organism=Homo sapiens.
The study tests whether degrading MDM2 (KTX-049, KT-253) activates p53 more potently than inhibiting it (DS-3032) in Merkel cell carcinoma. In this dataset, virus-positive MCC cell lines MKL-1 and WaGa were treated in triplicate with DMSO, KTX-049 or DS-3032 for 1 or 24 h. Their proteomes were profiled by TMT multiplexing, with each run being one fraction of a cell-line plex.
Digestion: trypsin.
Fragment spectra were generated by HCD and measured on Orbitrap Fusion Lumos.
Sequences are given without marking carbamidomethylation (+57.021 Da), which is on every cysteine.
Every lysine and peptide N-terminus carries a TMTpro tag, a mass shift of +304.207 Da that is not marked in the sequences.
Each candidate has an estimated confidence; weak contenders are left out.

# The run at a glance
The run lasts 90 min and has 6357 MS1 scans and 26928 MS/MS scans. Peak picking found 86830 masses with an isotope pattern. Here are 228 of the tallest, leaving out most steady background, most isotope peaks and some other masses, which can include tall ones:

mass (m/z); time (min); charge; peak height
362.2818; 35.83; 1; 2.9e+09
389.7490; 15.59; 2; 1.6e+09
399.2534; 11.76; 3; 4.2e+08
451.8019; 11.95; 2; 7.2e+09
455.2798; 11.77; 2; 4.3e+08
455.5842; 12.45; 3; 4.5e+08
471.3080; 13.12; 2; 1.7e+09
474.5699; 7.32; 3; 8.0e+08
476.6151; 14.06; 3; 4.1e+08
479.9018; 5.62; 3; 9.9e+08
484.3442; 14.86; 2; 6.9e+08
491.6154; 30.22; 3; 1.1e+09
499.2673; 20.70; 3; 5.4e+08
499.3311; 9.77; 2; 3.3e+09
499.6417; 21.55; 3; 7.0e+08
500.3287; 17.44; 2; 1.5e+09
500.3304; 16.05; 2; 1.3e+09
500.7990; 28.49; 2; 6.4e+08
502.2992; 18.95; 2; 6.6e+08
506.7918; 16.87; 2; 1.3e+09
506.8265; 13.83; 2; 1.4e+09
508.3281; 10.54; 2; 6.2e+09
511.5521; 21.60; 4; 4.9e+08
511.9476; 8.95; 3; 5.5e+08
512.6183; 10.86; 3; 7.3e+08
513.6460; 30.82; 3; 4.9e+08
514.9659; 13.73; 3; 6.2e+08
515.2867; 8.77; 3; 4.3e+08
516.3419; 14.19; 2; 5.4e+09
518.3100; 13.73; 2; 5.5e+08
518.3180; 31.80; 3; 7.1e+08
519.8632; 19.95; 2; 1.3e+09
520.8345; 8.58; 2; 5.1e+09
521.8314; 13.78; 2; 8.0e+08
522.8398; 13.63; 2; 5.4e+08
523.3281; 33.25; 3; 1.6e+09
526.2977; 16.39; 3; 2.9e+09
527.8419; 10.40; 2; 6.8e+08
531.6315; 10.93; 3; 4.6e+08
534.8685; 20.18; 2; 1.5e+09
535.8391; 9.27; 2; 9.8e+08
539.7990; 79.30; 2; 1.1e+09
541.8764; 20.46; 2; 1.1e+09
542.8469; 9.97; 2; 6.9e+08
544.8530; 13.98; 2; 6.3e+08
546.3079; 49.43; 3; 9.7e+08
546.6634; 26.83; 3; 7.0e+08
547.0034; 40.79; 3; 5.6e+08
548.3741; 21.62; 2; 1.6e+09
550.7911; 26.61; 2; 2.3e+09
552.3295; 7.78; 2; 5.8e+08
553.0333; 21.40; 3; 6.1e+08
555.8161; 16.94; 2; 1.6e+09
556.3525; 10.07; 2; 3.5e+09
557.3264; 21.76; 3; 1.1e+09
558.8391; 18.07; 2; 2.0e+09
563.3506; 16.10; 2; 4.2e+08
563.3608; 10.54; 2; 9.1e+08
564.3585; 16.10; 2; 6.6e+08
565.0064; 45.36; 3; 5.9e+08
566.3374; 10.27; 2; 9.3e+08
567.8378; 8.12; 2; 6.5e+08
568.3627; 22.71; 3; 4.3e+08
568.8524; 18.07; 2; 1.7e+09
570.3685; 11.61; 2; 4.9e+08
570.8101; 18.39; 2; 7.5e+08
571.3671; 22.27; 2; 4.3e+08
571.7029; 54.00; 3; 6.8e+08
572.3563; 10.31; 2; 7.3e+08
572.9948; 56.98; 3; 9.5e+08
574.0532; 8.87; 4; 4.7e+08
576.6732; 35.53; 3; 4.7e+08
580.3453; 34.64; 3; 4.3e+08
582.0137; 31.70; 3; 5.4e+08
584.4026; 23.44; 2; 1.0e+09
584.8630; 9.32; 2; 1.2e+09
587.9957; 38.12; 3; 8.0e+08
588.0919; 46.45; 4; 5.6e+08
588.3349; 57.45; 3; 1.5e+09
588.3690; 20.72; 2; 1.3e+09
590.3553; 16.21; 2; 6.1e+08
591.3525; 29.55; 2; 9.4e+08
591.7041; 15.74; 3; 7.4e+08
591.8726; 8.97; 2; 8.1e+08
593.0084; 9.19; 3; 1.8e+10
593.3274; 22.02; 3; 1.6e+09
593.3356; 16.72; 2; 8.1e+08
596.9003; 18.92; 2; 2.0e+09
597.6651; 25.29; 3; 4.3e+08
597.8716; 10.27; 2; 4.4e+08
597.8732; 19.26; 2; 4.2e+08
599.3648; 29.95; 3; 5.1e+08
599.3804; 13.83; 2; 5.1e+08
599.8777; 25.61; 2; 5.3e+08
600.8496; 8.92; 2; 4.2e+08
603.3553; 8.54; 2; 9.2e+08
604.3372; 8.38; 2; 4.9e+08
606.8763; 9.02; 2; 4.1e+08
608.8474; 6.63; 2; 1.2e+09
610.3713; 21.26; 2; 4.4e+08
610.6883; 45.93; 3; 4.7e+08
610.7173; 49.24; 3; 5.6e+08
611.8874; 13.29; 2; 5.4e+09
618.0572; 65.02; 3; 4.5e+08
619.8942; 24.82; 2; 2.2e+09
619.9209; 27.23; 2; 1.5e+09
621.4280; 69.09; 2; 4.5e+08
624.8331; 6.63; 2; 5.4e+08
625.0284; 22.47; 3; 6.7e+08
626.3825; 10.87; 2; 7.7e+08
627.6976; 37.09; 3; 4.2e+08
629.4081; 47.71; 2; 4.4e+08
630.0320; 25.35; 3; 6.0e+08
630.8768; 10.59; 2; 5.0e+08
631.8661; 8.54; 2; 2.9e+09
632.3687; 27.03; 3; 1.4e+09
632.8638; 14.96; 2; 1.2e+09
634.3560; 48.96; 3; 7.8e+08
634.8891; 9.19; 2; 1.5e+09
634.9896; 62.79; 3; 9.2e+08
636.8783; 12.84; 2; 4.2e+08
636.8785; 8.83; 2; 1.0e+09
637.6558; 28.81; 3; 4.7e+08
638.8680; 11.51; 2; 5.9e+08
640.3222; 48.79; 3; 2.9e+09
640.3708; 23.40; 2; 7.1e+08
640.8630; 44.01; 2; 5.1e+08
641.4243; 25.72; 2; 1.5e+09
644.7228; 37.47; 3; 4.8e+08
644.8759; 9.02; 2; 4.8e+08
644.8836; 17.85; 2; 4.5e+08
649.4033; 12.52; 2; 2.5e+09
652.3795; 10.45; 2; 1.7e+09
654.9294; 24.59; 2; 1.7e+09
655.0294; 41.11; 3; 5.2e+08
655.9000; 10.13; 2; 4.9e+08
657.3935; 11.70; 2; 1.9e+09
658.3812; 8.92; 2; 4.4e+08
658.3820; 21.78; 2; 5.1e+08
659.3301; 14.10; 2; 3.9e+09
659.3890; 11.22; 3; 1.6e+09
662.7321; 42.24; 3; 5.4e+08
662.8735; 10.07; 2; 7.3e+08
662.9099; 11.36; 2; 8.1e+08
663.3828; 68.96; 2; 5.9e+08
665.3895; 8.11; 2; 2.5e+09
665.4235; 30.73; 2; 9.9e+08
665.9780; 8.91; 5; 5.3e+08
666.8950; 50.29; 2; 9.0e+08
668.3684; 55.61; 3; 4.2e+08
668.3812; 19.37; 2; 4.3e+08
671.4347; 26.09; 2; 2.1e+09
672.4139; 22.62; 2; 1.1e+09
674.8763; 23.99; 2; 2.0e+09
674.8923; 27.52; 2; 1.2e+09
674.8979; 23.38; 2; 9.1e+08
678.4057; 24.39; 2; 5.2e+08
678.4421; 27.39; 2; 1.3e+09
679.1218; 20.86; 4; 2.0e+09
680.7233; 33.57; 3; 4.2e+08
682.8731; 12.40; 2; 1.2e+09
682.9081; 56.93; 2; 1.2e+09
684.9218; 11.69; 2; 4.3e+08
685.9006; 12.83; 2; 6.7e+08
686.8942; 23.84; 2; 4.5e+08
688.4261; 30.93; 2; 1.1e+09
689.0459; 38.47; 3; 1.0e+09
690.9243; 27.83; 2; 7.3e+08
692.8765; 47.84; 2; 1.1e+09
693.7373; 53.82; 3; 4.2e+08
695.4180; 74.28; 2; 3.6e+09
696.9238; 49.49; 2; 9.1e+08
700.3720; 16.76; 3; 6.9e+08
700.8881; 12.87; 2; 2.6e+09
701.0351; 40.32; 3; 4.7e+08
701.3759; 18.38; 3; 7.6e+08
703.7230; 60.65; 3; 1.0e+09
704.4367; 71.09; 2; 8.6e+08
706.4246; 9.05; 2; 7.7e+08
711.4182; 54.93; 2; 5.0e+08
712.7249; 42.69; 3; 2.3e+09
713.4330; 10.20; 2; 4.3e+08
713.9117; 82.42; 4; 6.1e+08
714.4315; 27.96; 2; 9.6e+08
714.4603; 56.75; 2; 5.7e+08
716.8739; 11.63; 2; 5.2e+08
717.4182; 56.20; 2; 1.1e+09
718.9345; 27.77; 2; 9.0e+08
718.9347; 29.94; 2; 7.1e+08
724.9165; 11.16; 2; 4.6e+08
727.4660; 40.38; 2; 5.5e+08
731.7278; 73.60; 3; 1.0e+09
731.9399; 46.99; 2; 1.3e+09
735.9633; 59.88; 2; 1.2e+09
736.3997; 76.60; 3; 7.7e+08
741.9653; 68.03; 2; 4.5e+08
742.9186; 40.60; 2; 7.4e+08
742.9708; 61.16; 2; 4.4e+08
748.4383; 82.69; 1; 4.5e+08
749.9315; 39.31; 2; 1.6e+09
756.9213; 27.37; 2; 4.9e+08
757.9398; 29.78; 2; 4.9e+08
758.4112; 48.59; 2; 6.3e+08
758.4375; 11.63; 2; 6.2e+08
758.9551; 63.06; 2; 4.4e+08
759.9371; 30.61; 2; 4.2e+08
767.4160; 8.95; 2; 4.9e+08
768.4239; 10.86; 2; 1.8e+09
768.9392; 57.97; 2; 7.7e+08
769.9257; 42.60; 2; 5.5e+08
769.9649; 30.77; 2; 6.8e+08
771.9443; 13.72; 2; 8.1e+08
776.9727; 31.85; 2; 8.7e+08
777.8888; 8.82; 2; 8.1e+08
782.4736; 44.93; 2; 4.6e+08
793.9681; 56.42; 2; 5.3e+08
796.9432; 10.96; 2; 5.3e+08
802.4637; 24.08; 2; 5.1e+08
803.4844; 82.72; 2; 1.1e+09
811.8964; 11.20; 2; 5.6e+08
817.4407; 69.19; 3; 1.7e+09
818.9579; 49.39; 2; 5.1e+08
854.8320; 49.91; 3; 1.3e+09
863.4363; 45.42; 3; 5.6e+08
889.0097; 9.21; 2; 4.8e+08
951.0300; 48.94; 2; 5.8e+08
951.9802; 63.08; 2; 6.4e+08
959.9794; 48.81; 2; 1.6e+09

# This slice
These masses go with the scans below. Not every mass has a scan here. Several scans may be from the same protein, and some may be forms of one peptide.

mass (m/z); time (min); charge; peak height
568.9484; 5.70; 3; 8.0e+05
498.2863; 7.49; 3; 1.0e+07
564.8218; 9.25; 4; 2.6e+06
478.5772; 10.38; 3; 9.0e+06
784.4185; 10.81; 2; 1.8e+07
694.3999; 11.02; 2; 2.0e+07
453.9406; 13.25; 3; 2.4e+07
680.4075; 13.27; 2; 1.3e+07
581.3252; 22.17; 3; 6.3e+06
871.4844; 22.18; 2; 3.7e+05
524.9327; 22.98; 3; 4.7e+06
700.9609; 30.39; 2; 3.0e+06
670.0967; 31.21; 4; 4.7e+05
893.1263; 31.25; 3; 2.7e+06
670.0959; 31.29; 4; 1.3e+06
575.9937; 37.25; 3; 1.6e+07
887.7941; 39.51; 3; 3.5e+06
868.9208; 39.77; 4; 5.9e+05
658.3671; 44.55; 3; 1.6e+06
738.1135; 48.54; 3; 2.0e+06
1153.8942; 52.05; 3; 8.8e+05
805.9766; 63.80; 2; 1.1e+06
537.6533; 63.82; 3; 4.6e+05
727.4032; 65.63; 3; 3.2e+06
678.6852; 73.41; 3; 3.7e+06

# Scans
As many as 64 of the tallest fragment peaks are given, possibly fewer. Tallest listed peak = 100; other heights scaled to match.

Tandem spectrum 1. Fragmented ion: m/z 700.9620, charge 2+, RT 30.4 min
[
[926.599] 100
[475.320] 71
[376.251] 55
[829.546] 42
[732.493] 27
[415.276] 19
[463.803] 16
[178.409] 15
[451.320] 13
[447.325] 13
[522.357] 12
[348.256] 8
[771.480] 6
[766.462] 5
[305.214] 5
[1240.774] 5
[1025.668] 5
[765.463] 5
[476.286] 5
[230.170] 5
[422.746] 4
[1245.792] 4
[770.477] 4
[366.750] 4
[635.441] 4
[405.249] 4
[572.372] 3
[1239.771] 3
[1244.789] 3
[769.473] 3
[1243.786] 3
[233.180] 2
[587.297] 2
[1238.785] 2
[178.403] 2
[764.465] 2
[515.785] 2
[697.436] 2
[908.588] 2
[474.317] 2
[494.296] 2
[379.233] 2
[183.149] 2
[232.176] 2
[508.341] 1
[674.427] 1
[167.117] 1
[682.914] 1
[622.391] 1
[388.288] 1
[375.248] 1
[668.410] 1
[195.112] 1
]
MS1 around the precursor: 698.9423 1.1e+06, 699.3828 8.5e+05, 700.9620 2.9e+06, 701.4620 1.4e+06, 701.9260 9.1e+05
Possible identities:
1) AVPPPLAK, 99%
From: DNA (cytosine-5)-methyltransferase 1 (DNMT1, P26358)
Labelled peaks:
int(PP-CO): 167.117
int(PP): 195.112
intact tag: 305.214
a1+: 348.256
y4++: 366.750
b1+: 376.251
int(PPLA): 379.233
int(PPPL): 405.249
y5++: 415.276
a2+: 447.325
y1+: 451.320
y6++: 463.803
b2+: 475.320
int(PPPLA): 476.286
y2+: 522.357
b3+: 572.372
y3+: 635.441
y4+: 732.493
y5+: 829.546
y6+: 926.599
y7+: 1025.668

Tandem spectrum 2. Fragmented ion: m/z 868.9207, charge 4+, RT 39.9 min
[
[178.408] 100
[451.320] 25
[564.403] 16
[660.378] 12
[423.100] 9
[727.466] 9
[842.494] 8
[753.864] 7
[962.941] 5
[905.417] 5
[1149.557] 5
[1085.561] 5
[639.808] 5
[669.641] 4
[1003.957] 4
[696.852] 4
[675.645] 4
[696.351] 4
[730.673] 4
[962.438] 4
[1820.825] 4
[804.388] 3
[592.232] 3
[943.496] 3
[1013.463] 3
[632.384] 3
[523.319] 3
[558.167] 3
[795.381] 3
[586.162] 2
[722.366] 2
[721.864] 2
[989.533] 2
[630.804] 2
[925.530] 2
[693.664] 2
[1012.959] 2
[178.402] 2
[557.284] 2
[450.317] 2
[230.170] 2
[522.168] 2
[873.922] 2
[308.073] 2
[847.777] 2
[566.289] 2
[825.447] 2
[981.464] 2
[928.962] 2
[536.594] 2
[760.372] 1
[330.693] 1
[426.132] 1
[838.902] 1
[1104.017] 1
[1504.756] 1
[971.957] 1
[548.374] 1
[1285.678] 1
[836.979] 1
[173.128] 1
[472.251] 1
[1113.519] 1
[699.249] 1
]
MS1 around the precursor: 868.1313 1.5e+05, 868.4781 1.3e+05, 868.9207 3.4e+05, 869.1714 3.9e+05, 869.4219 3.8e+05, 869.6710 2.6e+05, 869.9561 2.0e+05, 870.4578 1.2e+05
Possible identities:
1) FAHPADSTM[+15.9949]IDTSDNTVTVCM[+15.9949]DYIK, 99%
From: Muscleblind-like protein 2 (MBNL2, Q5VZF2)
Labelled peaks:
int(CM[+15.9949]): 308.073
b3++: 330.693
int(CM[+15.9949]D): 423.100
int(M[+15.9949]DY): 426.132
y1+: 451.320
b6++: 472.251
int(VCM[+15.9949]D): 522.168
b2+: 523.319
b8-H2O++: 557.284
y2+: 564.403
b8++: 566.289
int(CM[+15.9949]DY): 586.162
b9-H2O++: 630.804
a3+: 632.384
b9++: 639.808
b3+: 660.378
b10++: 696.351
b10++ isotope: 696.852
y3+: 727.466
b11++: 753.864
b12-H2O++: 795.381
b12++: 804.388
b13-H2O++: 838.902
y4+: 842.494
b14++: 905.417
y5-CH4SO+: 925.530
b6+: 943.496
b15++: 962.438
b15++ isotope: 962.941
y5+: 989.533
b16-H2O++: 1003.957
b16++: 1012.959
b16++ isotope: 1013.463
y6-CH4SO+: 1085.561
b18-H2O++: 1104.017
y6+: 1149.557
y8-CH4SO+: 1285.678

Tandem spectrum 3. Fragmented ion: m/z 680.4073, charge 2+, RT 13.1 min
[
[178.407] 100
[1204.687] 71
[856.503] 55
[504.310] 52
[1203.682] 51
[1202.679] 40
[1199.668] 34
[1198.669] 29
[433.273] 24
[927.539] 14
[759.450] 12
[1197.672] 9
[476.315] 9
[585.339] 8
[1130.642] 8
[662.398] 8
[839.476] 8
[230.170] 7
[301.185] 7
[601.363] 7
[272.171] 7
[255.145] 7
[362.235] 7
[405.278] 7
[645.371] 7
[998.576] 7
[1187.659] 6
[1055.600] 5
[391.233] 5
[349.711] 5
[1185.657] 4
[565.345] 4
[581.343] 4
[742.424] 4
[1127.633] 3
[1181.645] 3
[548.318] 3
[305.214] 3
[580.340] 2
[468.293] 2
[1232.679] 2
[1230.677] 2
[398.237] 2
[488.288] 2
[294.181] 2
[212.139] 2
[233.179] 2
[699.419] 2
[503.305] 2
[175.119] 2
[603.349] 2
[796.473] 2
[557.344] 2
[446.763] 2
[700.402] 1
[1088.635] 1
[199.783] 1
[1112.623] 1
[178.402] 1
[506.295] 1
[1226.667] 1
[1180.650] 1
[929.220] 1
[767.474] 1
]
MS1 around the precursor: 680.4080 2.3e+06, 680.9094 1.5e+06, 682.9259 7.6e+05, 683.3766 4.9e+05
Possible identities:
1) GAAPPPPPVPR, 99%
From: KH domain-containing, RNA-binding, signal transduction-associated protein 1 (KHDRBS1, Q07666)
Labelled peaks:
y1+: 175.119
y2-NH3+: 255.145
y2+: 272.171
int(PPV): 294.181
intact tag: 305.214
b1+: 362.235
int(PPPV): 391.233
a2+: 405.278
b2+: 433.273
y4+: 468.293
a3+: 476.315
int(PPPPV): 488.288
b3+: 504.310
y5-NH3+: 548.318
y5+: 565.345
int(PPPPPV): 585.339
b4+: 601.363
y6-NH3+: 645.371
y6+: 662.398
y7-NH3+: 742.424
y7+: 759.450
y8-NH3+: 839.476
y8+: 856.503
y9+: 927.539
y10+: 998.576
b9+: 1088.635

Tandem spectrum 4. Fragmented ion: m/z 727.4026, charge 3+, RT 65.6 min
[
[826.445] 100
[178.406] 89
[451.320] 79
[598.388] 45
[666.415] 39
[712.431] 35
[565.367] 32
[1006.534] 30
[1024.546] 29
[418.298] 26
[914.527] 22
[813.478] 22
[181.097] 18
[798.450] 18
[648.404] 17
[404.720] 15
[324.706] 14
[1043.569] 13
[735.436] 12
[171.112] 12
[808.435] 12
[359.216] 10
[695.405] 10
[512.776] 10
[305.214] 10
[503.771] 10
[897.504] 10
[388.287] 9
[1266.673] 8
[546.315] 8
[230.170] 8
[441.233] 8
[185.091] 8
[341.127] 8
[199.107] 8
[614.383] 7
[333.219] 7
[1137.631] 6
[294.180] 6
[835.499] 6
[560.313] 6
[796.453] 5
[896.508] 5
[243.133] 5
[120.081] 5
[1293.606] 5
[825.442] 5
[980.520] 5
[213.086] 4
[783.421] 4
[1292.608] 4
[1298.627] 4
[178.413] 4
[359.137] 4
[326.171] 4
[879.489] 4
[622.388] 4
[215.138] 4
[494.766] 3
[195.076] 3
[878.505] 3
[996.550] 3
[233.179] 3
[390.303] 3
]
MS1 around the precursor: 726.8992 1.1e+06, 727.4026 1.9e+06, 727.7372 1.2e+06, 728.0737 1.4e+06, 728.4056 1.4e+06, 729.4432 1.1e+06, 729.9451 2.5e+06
Possible identities:
1) LFTCPTLETTNFK, 99%
From: Vacuolar protein sorting-associated protein 26C (VPS26C, O14972)
Labelled peaks:
imm. F: 120.081
int(PT-CO): 171.112
int(PT-H2O): 181.097
int(PT): 199.107
int(TL): 215.138
int(LE): 243.133
intact tag: 305.214
int(TCP-H2O): 341.127
int(TCP): 359.137
a1+: 390.303
b1+: 418.298
int(PTLE): 441.233
y1+: 451.320
b2+: 565.367
y2+: 598.388
b3-H2O+: 648.404
b3+: 666.415
y3-NH3+: 695.405
y3+: 712.431
y4-NH3+: 796.453
a4+: 798.450
y4+: 813.478
b4+: 826.445
y5-H2O+: 896.508
y5-NH3+: 897.504
y5+: 914.527
a6+: 996.550
b6-H2O+: 1006.534
b6+: 1024.546
y6+: 1043.569
b7+: 1137.631
b8+: 1266.673

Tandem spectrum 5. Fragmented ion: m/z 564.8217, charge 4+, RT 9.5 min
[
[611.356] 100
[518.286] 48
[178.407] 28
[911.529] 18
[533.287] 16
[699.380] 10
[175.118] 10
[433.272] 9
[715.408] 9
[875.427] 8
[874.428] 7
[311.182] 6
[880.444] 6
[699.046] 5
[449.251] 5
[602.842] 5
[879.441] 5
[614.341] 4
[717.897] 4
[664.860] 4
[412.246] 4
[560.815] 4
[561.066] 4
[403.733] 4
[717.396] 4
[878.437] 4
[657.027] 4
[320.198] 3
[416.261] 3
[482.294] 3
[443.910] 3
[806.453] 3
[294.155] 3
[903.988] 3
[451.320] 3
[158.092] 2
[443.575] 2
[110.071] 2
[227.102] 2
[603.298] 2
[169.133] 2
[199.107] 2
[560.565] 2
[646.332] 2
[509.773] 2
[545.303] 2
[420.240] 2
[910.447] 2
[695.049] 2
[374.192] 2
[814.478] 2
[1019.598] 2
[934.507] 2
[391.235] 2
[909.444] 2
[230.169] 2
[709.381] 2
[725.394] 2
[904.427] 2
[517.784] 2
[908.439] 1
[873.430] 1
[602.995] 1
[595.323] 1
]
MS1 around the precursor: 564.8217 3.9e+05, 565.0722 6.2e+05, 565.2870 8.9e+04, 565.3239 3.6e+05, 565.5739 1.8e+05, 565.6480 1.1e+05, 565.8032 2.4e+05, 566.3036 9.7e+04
Possible identities:
1) QPHRPDPGRPVGLEQLR, 99%
From: Acireductone dioxygenase (ADI1, Q9BV57)
Labelled peaks:
imm. H: 110.071
y1-NH3+: 158.092
y1+: 175.118
int(PGR): 311.182
b4-NH3++: 403.733
b4++: 412.246
y3+: 416.261
b1+: 433.272
b9+++: 449.251
b6-NH3++: 509.773
b6++: 518.286
y4+: 545.303
precursor-NH3++++: 560.565
precursor-NH3++++ isotope: 560.815
precursor-NH3++++ 2nd isotope: 561.066
b8++: 595.323
y11-NH3++: 602.842
int(PHRPD): 603.298
y11++: 611.356
b14+++: 614.341
b15+++: 657.027
b9-NH3++: 664.860
y6+: 715.408
y13++: 717.396
y13++ isotope: 717.897
b4-NH3+: 806.453
y7+: 814.478
y16-NH3++: 903.988
y8+: 911.529

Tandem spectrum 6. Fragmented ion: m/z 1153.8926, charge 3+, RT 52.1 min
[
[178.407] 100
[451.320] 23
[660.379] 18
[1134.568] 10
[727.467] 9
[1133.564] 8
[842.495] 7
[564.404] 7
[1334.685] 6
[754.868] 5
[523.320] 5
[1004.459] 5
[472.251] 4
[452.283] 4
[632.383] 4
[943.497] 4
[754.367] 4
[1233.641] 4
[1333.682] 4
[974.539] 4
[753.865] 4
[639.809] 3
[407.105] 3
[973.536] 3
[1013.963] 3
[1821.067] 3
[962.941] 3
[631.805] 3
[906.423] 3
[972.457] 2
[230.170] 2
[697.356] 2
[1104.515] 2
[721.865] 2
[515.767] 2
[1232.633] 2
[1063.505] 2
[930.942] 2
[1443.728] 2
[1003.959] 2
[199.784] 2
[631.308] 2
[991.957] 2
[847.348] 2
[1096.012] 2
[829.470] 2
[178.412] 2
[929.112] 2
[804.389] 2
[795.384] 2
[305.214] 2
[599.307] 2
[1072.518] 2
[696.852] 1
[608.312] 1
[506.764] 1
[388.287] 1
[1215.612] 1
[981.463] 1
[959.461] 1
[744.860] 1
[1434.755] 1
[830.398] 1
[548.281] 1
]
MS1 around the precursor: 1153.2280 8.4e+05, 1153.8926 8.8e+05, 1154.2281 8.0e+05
Possible identities:
1) FAHPADSTM[+15.9949]IDTSDN[+0.9840]TVTVCMDYIK selected as M+2, 65%
2) FAHPADSTM[+15.9949]IDTSDNTVTVCMDYIK selected as M+3, 25%
A deamidated peptide is hard to tell from a heavier isotope of the unmodified one.
From: Muscleblind-like protein 2 (MBNL2, Q5VZF2)
Labelled peaks, taking the likeliest candidate:
intact tag: 305.214
int(CMD): 407.105
y1+: 451.320
b1+: 452.283
b6++: 472.251
b7-H2O++: 506.764
b7++: 515.767
b2+: 523.320
y2+: 564.404
y7-NH3++: 608.312
a3+: 632.383
b9++: 639.809
b3+: 660.379
y3+: 727.467
b11-H2O++: 744.860
b11++: 753.865
b11++ isotope: 754.367
b11++ 2nd isotope: 754.868
b12-H2O++: 795.384
b12++: 804.389
y4+: 842.495
b6+: 943.497
y5+: 973.536
y5+ isotope: 974.539
b16-H2O++: 1004.459
b18-H2O++: 1104.515
y6+: 1133.564
y6+ isotope: 1134.568
y7-NH3+: 1215.612
y7+: 1232.633
y7+ isotope: 1233.641
y8+: 1333.682
y8+ isotope: 1334.685

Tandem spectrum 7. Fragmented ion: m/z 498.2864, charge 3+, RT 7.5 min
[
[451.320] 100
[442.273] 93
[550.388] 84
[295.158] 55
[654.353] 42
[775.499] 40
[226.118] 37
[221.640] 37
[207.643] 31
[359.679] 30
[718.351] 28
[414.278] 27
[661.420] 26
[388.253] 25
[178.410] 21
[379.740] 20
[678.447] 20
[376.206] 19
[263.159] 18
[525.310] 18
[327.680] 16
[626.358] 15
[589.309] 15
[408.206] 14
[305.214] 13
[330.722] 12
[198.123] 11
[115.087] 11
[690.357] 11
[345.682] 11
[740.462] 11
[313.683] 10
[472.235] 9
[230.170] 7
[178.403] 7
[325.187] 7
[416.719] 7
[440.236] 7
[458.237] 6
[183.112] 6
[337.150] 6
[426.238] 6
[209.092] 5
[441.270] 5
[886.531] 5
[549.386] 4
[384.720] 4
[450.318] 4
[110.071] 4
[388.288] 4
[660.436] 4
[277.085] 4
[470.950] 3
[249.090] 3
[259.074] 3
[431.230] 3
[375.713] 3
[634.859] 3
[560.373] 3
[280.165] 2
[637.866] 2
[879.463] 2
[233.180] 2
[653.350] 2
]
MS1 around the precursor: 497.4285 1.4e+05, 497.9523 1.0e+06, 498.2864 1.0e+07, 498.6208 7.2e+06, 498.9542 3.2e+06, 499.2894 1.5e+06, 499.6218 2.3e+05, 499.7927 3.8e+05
Possible identities:
1) HM[+15.9949]EPQVK, 99%
From: Mitochondrial import inner membrane translocase subunit TIM14 (DNAJC19, Q96DA6)
Labelled peaks:
imm. H: 110.071
int(PQ-CO): 198.123
b1++: 221.640
int(PQ): 226.118
int(M[+15.9949]E-CO): 249.090
int(M[+15.9949]E-H2O): 259.074
int(M[+15.9949]E): 277.085
b2++: 295.158
intact tag: 305.214
int(PQV): 325.187
b3++: 359.679
y4-NH3++: 379.740
y4++: 388.253
b4++: 408.206
a1+: 414.278
b1+: 442.273
y1+: 451.320
b5++: 472.235
b2-CH4SO+: 525.310
y2+: 550.388
b2+: 589.309
b3-CH4SO+: 654.353
y3-H2O+: 660.436
y3-NH3+: 661.420
y3+: 678.447
a3+: 690.357
b3+: 718.351
y4+: 775.499
b5-CH4SO+: 879.463
y5-H2O+: 886.531

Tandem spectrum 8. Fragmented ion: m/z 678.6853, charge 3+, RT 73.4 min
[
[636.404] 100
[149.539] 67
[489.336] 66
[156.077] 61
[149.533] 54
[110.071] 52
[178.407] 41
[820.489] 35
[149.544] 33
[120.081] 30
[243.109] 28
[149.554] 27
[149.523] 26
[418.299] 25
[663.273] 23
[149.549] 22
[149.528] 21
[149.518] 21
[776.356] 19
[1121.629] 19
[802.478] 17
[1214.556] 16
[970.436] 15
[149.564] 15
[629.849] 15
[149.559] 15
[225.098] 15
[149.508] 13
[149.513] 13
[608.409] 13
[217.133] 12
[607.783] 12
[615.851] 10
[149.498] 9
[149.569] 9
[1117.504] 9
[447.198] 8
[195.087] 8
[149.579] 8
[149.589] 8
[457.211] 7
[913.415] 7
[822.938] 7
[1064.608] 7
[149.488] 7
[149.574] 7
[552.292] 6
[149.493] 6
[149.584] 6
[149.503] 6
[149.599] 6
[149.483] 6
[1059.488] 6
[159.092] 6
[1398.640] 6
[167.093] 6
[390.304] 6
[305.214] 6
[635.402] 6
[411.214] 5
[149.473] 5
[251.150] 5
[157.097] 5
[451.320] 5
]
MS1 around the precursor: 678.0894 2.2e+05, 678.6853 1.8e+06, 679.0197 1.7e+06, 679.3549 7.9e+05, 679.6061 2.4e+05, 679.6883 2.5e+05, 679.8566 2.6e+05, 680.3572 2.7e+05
Possible identities:
1) LAFPSPFGHLSEGFSH, 99%
From: Sequestosome-1 (SQSTM1, Q13501)
Labelled peaks:
imm. H: 110.071
imm. F: 120.081
y1+: 156.077
int(GH-CO): 167.093
int(GH): 195.087
y2-H2O+: 225.098
y2+: 243.109
int(HL): 251.150
intact tag: 305.214
a1+: 390.304
b1+: 418.299
y4+: 447.198
y8++: 457.211
b2+: 489.336
int(PFGHL): 552.292
y11++: 607.783
a3+: 608.409
b9++: 629.849
b3+: 636.404
y6+: 663.273
y7+: 776.356
b5-H2O+: 802.478
b5+: 820.489
b13++: 822.938
y8+: 913.415
y9+: 970.436
b7+: 1064.608
y10+: 1117.504
b8+: 1121.629
y11+: 1214.556
y13+: 1398.640

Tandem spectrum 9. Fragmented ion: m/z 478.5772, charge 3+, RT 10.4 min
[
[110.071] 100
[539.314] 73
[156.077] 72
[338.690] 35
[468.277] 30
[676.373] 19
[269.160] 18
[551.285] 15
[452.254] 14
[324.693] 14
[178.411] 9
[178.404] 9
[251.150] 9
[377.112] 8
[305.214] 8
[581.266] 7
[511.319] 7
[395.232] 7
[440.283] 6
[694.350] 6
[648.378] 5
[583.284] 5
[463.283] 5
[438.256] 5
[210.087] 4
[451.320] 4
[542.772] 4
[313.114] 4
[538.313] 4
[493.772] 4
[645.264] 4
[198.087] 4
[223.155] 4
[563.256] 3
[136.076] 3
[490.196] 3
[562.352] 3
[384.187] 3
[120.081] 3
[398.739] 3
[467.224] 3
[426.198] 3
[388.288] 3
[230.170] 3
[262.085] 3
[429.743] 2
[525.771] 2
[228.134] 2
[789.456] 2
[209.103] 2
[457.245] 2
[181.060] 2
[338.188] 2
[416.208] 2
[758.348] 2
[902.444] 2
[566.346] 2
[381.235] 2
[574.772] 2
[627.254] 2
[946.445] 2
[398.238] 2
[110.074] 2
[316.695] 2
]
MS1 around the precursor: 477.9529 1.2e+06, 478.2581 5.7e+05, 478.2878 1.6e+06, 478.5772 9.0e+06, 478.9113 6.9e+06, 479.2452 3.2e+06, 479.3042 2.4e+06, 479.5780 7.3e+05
Possible identities:
1) YAHLNM[+15.9949]DLH, 99%
From: KH domain-containing, RNA-binding, signal transduction-associated protein 1 (KHDRBS1, Q07666)
Labelled peaks:
imm. H: 110.071
imm. Y: 136.076
y1+: 156.077
int(AH): 209.103
int(LN): 228.134
y2-H2O+: 251.150
int(NM[+15.9949]): 262.085
y2+: 269.160
intact tag: 305.214
b3++: 338.690
int(NM[+15.9949]D): 377.112
y3+: 384.187
b4++: 395.232
a1+: 440.283
b5++: 452.254
precursor-CH4SO+++: 457.245
y4-CH4SO+: 467.224
b1+: 468.277
int(LNM[+15.9949]D): 490.196
a2+: 511.319
b6++: 525.771
b2+: 539.314
b7-NH3++: 574.772
y5-CH4SO+: 581.266
b7++: 583.284
y5-H2O+: 627.254
y5+: 645.264
a3+: 648.378
b3+: 676.373
y6-CH4SO+: 694.350
y6+: 758.348
b4+: 789.456
y8-CH4SO+: 902.444

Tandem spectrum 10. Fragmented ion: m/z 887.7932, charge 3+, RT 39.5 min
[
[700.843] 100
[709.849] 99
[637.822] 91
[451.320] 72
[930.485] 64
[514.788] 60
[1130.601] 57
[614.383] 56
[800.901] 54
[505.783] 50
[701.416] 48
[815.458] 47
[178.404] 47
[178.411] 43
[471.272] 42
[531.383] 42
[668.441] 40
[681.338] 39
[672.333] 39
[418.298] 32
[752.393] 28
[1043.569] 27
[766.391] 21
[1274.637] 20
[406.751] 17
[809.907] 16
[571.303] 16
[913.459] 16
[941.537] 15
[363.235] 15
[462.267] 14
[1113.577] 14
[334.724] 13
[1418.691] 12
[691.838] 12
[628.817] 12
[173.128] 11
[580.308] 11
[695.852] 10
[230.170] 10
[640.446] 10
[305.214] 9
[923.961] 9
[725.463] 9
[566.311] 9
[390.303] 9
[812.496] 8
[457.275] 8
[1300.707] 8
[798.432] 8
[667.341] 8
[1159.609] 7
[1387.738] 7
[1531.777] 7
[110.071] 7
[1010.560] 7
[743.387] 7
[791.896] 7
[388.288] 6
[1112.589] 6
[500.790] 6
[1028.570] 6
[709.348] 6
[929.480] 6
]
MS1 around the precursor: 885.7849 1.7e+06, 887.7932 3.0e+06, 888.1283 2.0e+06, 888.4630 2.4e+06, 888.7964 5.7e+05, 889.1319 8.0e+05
Possible identities:
1) IIHGSESMDSGISLDNSYK, 99%
From: Caspase-3 (CASP3, P42574)
Labelled peaks:
imm. H: 110.071
intact tag: 305.214
b3++: 334.724
b4++: 363.235
a1+: 390.303
b5++: 406.751
b1+: 418.298
y1+: 451.320
b6-H2O++: 462.267
b6++: 471.272
b7-H2O++: 505.783
b7++: 514.788
b2+: 531.383
b8-H2O++: 571.303
b8++: 580.308
y2+: 614.383
b9-H2O++: 628.817
b9++: 637.822
a3+: 640.446
b3+: 668.441
b10-H2O++: 672.333
b10++: 681.338
b11-H2O++: 700.843
y3+: 701.416
b11++: 709.849
b4+: 725.463
b12++: 766.391
y4-NH3+: 798.432
b13-H2O++: 800.901
b13++: 809.907
b5+: 812.496
y4+: 815.458
y5-NH3+: 913.459
b15++: 923.961
y5+: 930.485
b6+: 941.537
b7-H2O+: 1010.560
b7+: 1028.570
y6+: 1043.569
y7-H2O+: 1112.589
y7-NH3+: 1113.577
y7+: 1130.601
b8+: 1159.609
b9+: 1274.637
y9+: 1300.707
y10+: 1387.738
b11+: 1418.691
b12+: 1531.777

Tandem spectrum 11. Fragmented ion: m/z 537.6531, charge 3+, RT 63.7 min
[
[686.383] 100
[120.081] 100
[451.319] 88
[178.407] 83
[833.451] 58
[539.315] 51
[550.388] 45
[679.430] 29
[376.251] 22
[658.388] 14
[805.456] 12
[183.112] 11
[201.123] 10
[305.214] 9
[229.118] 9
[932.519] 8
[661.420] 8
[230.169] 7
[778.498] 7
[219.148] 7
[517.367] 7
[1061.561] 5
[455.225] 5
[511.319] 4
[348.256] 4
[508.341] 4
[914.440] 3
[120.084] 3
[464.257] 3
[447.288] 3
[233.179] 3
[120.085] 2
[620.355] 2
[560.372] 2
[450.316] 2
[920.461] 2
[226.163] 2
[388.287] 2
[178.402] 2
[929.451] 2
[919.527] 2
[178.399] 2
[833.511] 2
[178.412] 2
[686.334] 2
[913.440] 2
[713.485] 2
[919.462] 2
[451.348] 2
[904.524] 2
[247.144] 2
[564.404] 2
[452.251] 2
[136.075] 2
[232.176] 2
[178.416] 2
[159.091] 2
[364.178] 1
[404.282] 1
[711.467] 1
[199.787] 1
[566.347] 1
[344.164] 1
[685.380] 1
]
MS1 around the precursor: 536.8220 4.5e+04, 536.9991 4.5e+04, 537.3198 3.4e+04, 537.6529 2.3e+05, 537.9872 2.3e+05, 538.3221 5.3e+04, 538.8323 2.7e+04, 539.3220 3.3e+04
Possible identities:
1) AYFFVEVK, 99%
From: Isoform 4 of Mediator of RNA polymerase II transcription subunit 25 (MED25, Q71SY5-4)
Labelled peaks:
imm. F: 120.081
imm. Y: 136.075
int(VE-CO): 201.123
int(FV-CO): 219.148
y1++: 226.163
int(VE): 229.118
int(FV): 247.144
intact tag: 305.214
a1+: 348.256
b1+: 376.251
y1+: 451.319
a2+: 511.319
b2+: 539.315
y2+: 550.388
a3+: 658.388
y3-H2O+: 661.420
y3+: 679.430
b3+: 686.383
y4+: 778.498
a4+: 805.456
b4+: 833.451
a5+: 904.524
b5+: 932.519
b6+: 1061.561

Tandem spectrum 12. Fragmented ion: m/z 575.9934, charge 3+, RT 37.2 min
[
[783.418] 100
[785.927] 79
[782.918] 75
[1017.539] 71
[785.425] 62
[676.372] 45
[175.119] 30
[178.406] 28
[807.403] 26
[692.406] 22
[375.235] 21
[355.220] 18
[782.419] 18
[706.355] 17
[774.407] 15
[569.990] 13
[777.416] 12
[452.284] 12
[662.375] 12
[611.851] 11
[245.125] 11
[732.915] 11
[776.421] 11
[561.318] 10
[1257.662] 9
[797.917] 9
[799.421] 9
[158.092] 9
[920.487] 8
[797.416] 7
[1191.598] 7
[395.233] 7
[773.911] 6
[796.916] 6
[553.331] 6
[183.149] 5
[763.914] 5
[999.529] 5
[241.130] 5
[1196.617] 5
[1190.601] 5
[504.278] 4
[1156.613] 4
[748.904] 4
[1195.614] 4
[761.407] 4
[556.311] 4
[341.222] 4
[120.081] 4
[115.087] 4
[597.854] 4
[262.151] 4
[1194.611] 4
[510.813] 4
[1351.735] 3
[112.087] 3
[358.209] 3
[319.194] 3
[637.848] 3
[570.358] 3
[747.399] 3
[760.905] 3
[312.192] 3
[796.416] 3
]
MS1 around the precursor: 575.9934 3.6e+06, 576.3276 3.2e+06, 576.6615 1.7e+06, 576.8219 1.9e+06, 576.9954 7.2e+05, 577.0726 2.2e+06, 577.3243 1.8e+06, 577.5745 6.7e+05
Possible identities:
1) FTRPLTMAELSR, 99%
From: Protein KTI12 homolog (KTI12, Q96EK9)
Labelled peaks:
imm. R-NH3: 112.087
imm. F: 120.081
y1-NH3+: 158.092
y1+: 175.119
y2-NH3+: 245.125
y2+: 262.151
int(PLT): 312.192
b3++: 355.220
y3-NH3+: 358.209
y3+: 375.235
b4-NH3++: 395.233
b1+: 452.284
y4+: 504.278
b6++: 510.813
b2+: 553.331
precursor-H2O+++: 569.990
b8++: 611.851
y11++: 637.848
b9++: 676.372
b3-NH3+: 692.406
y6+: 706.355
b10++: 732.915
y7+: 807.403
y8+: 920.487
y9-H2O+: 999.529
y9+: 1017.539
y10-NH3+: 1156.613
y11-NH3+: 1257.662
b9+: 1351.735

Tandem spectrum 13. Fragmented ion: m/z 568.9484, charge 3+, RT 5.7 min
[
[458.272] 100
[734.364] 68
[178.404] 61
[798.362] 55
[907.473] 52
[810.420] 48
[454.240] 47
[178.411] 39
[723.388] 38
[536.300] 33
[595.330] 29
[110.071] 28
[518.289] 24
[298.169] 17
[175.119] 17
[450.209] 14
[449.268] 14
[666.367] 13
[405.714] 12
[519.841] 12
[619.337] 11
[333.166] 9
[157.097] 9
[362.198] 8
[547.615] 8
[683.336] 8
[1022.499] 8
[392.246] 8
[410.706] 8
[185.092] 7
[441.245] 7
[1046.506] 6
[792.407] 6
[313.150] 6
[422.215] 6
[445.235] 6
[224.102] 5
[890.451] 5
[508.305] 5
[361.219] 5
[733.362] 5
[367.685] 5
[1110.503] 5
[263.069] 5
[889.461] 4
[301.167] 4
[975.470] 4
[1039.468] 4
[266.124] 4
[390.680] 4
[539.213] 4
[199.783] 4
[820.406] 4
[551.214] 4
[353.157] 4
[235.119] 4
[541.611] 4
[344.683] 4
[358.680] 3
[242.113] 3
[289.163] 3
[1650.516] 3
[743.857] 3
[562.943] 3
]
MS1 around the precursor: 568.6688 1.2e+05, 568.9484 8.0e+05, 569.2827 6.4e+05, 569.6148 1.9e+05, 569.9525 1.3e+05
Possible identities:
1) SGSM[+15.9949]DPSGAHPSVR, 99%
From: KH domain-containing, RNA-binding, signal transduction-associated protein 1 (KHDRBS1, Q07666)
Labelled peaks:
imm. H: 110.071
int(PS-CO): 157.097
y1+: 175.119
int(PS): 185.092
int(PSG-H2O): 224.102
int(HP): 235.119
int(PSG): 242.113
int(M[+15.9949]D): 263.069
int(GAH): 266.124
y5-H2O++: 289.163
y5++: 298.169
int(PSGA): 313.150
int(SGAH): 353.157
y3+: 361.219
y7++: 362.198
b1+: 392.246
y8++: 405.714
y4-NH3+: 441.245
y9-H2O++: 445.235
b2+: 449.268
int(PSGAH): 450.209
y9++: 454.240
y4+: 458.272
a3+: 508.305
b3-H2O+: 518.289
b3+: 536.300
precursor-CH4SO+++: 547.615
precursor-H2O+++: 562.943
y5+: 595.330
b4-CH4SO+: 619.337
y6+: 666.367
b4+: 683.336
y7+: 723.388
b5-CH4SO+: 734.364
y8-H2O+: 792.407
b5+: 798.362
y8+: 810.420
y9-H2O+: 889.461
y9-NH3+: 890.451
y9+: 907.473
b8-CH4SO+: 975.470
y10+: 1022.499
b8+: 1039.468
b9-CH4SO+: 1046.506
b9+: 1110.503

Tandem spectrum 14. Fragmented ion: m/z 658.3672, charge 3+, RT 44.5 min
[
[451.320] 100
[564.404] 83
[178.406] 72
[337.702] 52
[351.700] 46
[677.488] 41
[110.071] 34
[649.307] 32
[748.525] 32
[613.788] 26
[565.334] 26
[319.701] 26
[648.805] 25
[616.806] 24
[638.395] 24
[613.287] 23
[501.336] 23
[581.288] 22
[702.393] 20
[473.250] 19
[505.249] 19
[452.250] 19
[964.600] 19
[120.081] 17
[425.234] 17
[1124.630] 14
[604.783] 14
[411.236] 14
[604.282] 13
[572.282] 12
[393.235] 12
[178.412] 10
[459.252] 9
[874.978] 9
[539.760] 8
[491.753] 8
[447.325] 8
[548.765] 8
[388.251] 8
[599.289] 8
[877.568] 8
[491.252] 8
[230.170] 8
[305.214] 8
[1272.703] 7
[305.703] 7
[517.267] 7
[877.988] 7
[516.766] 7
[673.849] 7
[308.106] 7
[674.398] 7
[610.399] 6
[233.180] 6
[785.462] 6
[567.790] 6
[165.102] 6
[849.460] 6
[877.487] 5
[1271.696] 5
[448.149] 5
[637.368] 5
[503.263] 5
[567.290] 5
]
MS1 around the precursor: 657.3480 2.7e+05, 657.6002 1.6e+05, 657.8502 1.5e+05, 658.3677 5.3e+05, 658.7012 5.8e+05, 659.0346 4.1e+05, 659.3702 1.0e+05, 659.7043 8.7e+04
Possible identities:
1) M[+15.9949]IHFCSEALLK, 99%
From: E3 ubiquitin-protein ligase HECTD1 (HECTD1, Q9ULT8)
Labelled peaks:
imm. H: 110.071
imm. F: 120.081
intact tag: 305.214
int(FC): 308.106
b3++: 351.700
b4++: 425.234
int(CSEA): 448.149
y1+: 451.320
b1+: 452.250
b2-CH4SO+: 501.336
b5++: 505.249
b6-H2O++: 539.760
b6++: 548.765
y2+: 564.404
b2+: 565.334
b7-H2O++: 604.282
b7-H2O++ isotope: 604.783
b7++: 613.287
b7++ isotope: 613.788
b3-CH4SO+: 638.395
b8++: 648.805
b8++ isotope: 649.307
a3+: 674.398
y3+: 677.488
b3+: 702.393
y4+: 748.525
b4-CH4SO+: 785.462
b4+: 849.460
y5+: 877.568
y6+: 964.600
y7+: 1124.630
y8+: 1271.696
y8+ isotope: 1272.703

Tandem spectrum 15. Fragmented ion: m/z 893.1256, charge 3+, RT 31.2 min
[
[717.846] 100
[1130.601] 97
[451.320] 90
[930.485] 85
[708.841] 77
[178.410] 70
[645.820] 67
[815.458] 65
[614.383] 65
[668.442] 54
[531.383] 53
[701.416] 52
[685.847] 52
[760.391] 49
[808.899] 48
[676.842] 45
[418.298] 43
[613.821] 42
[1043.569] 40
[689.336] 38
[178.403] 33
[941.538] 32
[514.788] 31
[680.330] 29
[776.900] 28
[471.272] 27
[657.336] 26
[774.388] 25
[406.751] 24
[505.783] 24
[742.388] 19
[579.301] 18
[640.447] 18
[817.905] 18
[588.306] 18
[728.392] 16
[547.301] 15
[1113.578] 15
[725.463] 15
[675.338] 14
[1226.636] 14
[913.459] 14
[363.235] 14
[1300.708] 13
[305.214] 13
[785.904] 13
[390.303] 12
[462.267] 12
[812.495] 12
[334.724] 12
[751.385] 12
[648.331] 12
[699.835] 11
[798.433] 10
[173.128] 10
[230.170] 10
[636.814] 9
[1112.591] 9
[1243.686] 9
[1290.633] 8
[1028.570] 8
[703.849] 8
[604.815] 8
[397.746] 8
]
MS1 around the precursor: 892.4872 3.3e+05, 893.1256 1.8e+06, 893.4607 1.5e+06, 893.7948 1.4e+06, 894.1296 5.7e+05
Relative to scan 10, the neutral mass is about 16.00 Da heavier. Shared peaks include that scan's y1+, y2+, y3+, y4+, y5+, y6+, y7+ and y9+. Moved by the same mass, divided by the ion's charge: scan 10's b8++ to 588.306, b9+ to 1290.633, b9++ to 645.820, b10++ to 689.336, b11++ to 717.846.
Possible identities:
1) IIHGSESM[+15.9949]DSGISLDNSYK, 99%
From: Caspase-3 (CASP3, P42574)
Labelled peaks:
intact tag: 305.214
b3++: 334.724
b4++: 363.235
a1+: 390.303
b5-H2O++: 397.746
b5++: 406.751
b1+: 418.298
y1+: 451.320
b6-H2O++: 462.267
b6++: 471.272
b7-H2O++: 505.783
b7++: 514.788
b2+: 531.383
b8-H2O++: 579.301
b8++: 588.306
y2+: 614.383
b9-H2O++: 636.814
a3+: 640.447
b9++: 645.820
b3+: 668.442
b10-H2O++: 680.330
b10++: 689.336
y3+: 701.416
b11-H2O++: 708.841
b11++: 717.846
b4+: 725.463
b12++: 774.388
y4-NH3+: 798.433
b13-H2O++: 808.899
b5+: 812.495
y4+: 815.458
b13++: 817.905
y5-NH3+: 913.459
y5+: 930.485
b6+: 941.538
b7+: 1028.570
y6+: 1043.569
y7-H2O+: 1112.591
y7-NH3+: 1113.578
y7+: 1130.601
b9-CH4SO+: 1226.636
y8+: 1243.686
b9+: 1290.633
y9+: 1300.708

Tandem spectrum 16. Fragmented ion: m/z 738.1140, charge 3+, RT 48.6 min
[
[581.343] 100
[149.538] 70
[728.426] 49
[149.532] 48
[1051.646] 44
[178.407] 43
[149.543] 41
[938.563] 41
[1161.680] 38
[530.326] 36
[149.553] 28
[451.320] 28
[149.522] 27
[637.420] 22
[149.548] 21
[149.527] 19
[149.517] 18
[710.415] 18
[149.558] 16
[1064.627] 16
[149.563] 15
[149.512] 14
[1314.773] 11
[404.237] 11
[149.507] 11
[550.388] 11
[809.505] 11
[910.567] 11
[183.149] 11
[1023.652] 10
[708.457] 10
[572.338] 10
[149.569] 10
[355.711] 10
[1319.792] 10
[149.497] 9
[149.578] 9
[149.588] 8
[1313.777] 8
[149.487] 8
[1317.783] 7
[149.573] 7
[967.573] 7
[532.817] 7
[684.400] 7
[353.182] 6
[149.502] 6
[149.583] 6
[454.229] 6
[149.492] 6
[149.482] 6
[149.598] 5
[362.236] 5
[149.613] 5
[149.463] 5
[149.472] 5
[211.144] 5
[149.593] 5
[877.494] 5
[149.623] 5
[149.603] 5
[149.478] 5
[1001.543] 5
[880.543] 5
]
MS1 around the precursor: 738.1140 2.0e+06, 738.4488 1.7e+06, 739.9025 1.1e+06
Possible identities:
1) GPAPTPLLPPSATASVK, 99%
From: KH domain-containing, RNA-binding, signal transduction-associated protein 1 (KHDRBS1, Q07666)
Labelled peaks:
int(PL-CO): 183.149
int(PL): 211.144
int(PPSA): 353.182
b1+: 362.236
y1+: 451.320
int(PPSAT): 454.229
b3+: 530.326
y8++: 532.817
y2+: 550.388
y9-H2O++: 572.338
y9++: 581.343
y3+: 637.420
y4+: 708.457
b5-H2O+: 710.415
b5+: 728.426
y5+: 809.505
y6+: 880.543
a7+: 910.567
b7+: 938.563
y7+: 967.573
a8+: 1023.652
b8+: 1051.646
y8+: 1064.627
y9+: 1161.680
b11-H2O+: 1314.773

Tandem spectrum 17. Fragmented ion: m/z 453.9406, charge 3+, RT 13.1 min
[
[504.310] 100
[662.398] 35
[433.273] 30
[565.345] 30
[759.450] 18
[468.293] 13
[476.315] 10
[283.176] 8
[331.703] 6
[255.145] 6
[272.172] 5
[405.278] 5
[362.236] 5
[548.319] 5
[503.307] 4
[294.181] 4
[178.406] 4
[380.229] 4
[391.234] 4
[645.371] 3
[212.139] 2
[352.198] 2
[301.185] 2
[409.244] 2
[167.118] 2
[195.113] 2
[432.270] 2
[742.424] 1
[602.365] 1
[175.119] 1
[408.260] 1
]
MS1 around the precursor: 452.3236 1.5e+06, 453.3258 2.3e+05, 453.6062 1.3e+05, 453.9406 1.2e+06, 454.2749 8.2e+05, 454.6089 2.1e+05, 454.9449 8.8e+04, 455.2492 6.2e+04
The same neutral mass as scan 3, at another charge and at about the same time. Shared peaks include that scan's b2+, b3+, y1+, y2+, y4+, y5+, y6+ and y7+.
Possible identities:
1) GAAPPPPPVPR, 99%
From: KH domain-containing, RNA-binding, signal transduction-associated protein 1 (KHDRBS1, Q07666)
Labelled peaks:
int(PP-CO): 167.118
y1+: 175.119
int(PP): 195.113
y2-NH3+: 255.145
y2+: 272.172
y5++: 283.176
int(PPV): 294.181
y6++: 331.703
b1+: 362.236
y7++: 380.229
int(PPPV): 391.234
a2+: 405.278
b2+: 433.273
y4+: 468.293
a3+: 476.315
b3+: 504.310
y5-NH3+: 548.319
y5+: 565.345
y6-NH3+: 645.371
y6+: 662.398
y7-NH3+: 742.424
y7+: 759.450

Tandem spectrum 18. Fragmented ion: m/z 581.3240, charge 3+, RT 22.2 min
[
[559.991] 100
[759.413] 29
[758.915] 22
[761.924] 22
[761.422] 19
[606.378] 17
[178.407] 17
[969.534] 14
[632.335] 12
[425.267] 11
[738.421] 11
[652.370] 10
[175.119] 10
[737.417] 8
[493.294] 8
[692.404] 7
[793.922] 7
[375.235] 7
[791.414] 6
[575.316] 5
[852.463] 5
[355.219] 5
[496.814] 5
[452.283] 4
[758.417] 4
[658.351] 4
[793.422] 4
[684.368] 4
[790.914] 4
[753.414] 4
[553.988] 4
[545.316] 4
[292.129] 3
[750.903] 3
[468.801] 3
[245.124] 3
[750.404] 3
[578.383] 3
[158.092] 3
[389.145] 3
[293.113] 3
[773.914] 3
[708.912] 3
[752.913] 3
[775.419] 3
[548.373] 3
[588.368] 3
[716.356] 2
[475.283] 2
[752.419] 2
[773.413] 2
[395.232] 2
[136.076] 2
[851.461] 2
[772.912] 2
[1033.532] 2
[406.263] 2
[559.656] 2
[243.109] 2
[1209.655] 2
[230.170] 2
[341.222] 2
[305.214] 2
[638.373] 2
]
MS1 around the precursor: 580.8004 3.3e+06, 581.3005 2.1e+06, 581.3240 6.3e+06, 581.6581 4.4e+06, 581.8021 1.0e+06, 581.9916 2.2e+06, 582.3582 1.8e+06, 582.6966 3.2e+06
Compared with scan 12, this peptide measures about 15.99 Da heavier. Recurring here: that scan's b1+, b3++, y1+ and y3+. Moved by the same mass, divided by the ion's charge: scan 12's b9++ to 684.368, y9+ to 1033.532.
Possible identities:
1) FTRPLTM[+15.9949]AELSR, 90%
From: Protein KTI12 homolog (KTI12, Q96EK9)
Labelled peaks:
y1-NH3+: 158.092
y1+: 175.119
y2-NH3+: 245.124
intact tag: 305.214
b3++: 355.219
y3+: 375.235
b4-NH3++: 395.232
b1+: 452.283
precursor-CH4SO+++: 559.991
y5+: 575.316
y6-CH4SO+: 658.351
b9++: 684.368
b3-NH3+: 692.404
b11-H2O++: 775.419
y9-CH4SO+: 969.534
y9+: 1033.532

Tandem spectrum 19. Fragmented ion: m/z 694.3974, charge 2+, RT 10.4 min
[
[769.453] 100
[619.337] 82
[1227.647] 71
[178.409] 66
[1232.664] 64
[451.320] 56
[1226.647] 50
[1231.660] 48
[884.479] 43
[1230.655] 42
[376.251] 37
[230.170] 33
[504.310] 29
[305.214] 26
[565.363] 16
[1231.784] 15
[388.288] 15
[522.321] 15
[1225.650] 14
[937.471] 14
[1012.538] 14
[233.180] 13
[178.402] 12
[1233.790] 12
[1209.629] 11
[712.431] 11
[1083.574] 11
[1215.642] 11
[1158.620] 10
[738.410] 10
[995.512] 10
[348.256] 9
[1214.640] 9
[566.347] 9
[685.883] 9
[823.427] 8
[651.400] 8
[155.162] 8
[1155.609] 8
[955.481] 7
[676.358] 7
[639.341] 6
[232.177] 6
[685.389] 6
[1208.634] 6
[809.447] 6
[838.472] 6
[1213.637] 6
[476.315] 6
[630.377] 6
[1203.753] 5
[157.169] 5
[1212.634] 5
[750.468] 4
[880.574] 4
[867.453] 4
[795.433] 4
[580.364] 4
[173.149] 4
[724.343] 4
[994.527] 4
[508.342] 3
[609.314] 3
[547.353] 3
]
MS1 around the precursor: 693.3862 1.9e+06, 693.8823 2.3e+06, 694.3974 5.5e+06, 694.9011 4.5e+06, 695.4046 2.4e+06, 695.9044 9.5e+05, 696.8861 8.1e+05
Possible identities:
1) AQN[+0.9840]GFNK, 99%
From: SWI/SNF-related matrix-associated actin-dependent regulator of chromatin subfamily A containing DEAD/H box 1 (SMARCAD1, Q9H4L7)
Labelled peaks:
intact tag: 305.214
a1+: 348.256
b1+: 376.251
y1+: 451.320
a2+: 476.315
b2+: 504.310
y2-H2O+: 547.353
y2+: 565.363
b3+: 619.337
b4+: 676.358
precursor-H2O++: 685.389
precursor-NH3++: 685.883
y3+: 712.431
y4+: 769.453
a5+: 795.433
b5+: 823.427
y5-NH3+: 867.453
y5+: 884.479
b6+: 937.471
y6-NH3+: 995.512
y6+: 1012.538

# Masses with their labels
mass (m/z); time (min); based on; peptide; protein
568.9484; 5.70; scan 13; SGSM[+15.9949]DPSGAHPSVR; KHDRBS1
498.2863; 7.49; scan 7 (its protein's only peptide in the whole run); HM[+15.9949]EPQVK; DNAJC19 (rests on one peptide)
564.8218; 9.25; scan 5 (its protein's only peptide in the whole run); QPHRPDPGRPVGLEQLR; ADI1 (rests on one peptide)
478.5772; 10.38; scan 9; YAHLNM[+15.9949]DLH; KHDRBS1
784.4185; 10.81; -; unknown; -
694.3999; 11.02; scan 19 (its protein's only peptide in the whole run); AQN[+0.9840]GFNK; SMARCAD1 (rests on one peptide)
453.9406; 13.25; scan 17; GAAPPPPPVPR; KHDRBS1
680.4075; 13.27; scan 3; GAAPPPPPVPR; KHDRBS1
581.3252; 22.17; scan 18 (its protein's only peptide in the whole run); FTRPLTM[+15.9949]AELSR; KTI12 (rests on one peptide)
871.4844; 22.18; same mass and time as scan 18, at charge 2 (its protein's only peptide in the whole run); FTRPLTM[+15.9949]AELSR; KTI12 (rests on one peptide)
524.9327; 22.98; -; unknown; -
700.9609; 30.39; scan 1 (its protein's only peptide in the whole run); AVPPPLAK; DNMT1 (rests on one peptide)
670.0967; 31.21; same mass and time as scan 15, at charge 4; IIHGSESM[+15.9949]DSGISLDNSYK; CASP3
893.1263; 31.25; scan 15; IIHGSESM[+15.9949]DSGISLDNSYK; CASP3
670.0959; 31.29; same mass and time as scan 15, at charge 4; IIHGSESM[+15.9949]DSGISLDNSYK; CASP3
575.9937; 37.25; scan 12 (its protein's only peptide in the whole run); FTRPLTMAELSR; KTI12 (rests on one peptide)
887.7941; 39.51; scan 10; IIHGSESMDSGISLDNSYK; CASP3
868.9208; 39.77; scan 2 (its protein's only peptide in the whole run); FAHPADSTM[+15.9949]IDTSDNTVTVCM[+15.9949]DYIK; MBNL2 (rests on one peptide)
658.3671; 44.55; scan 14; M[+15.9949]IHFCSEALLK; HECTD1
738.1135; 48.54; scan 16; GPAPTPLLPPSATASVK; KHDRBS1
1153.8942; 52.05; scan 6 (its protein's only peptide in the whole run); FAHPADSTM[+15.9949]IDTSDN[+0.9840]TVTVCMDYIK selected as M+2 (uncertain); MBNL2 (rests on one peptide)
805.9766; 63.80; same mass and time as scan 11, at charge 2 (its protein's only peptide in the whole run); AYFFVEVK; MED25 (rests on one peptide)
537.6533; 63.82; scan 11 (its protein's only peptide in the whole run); AYFFVEVK; MED25 (rests on one peptide)
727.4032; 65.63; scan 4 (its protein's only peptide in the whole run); LFTCPTLETTNFK; VPS26C (rests on one peptide)
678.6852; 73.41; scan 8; LAFPSPFGHLSEGFSH; SQSTM1

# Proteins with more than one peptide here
- Scans 3, 9, 13, 16 and 17: 4 peptides of KH domain-containing, RNA-binding, signal transduction-associated protein 1 (KHDRBS1, Q07666). These scans cover residues 18-31, 80-96, 220-228 and 292-302 of its 443 residues.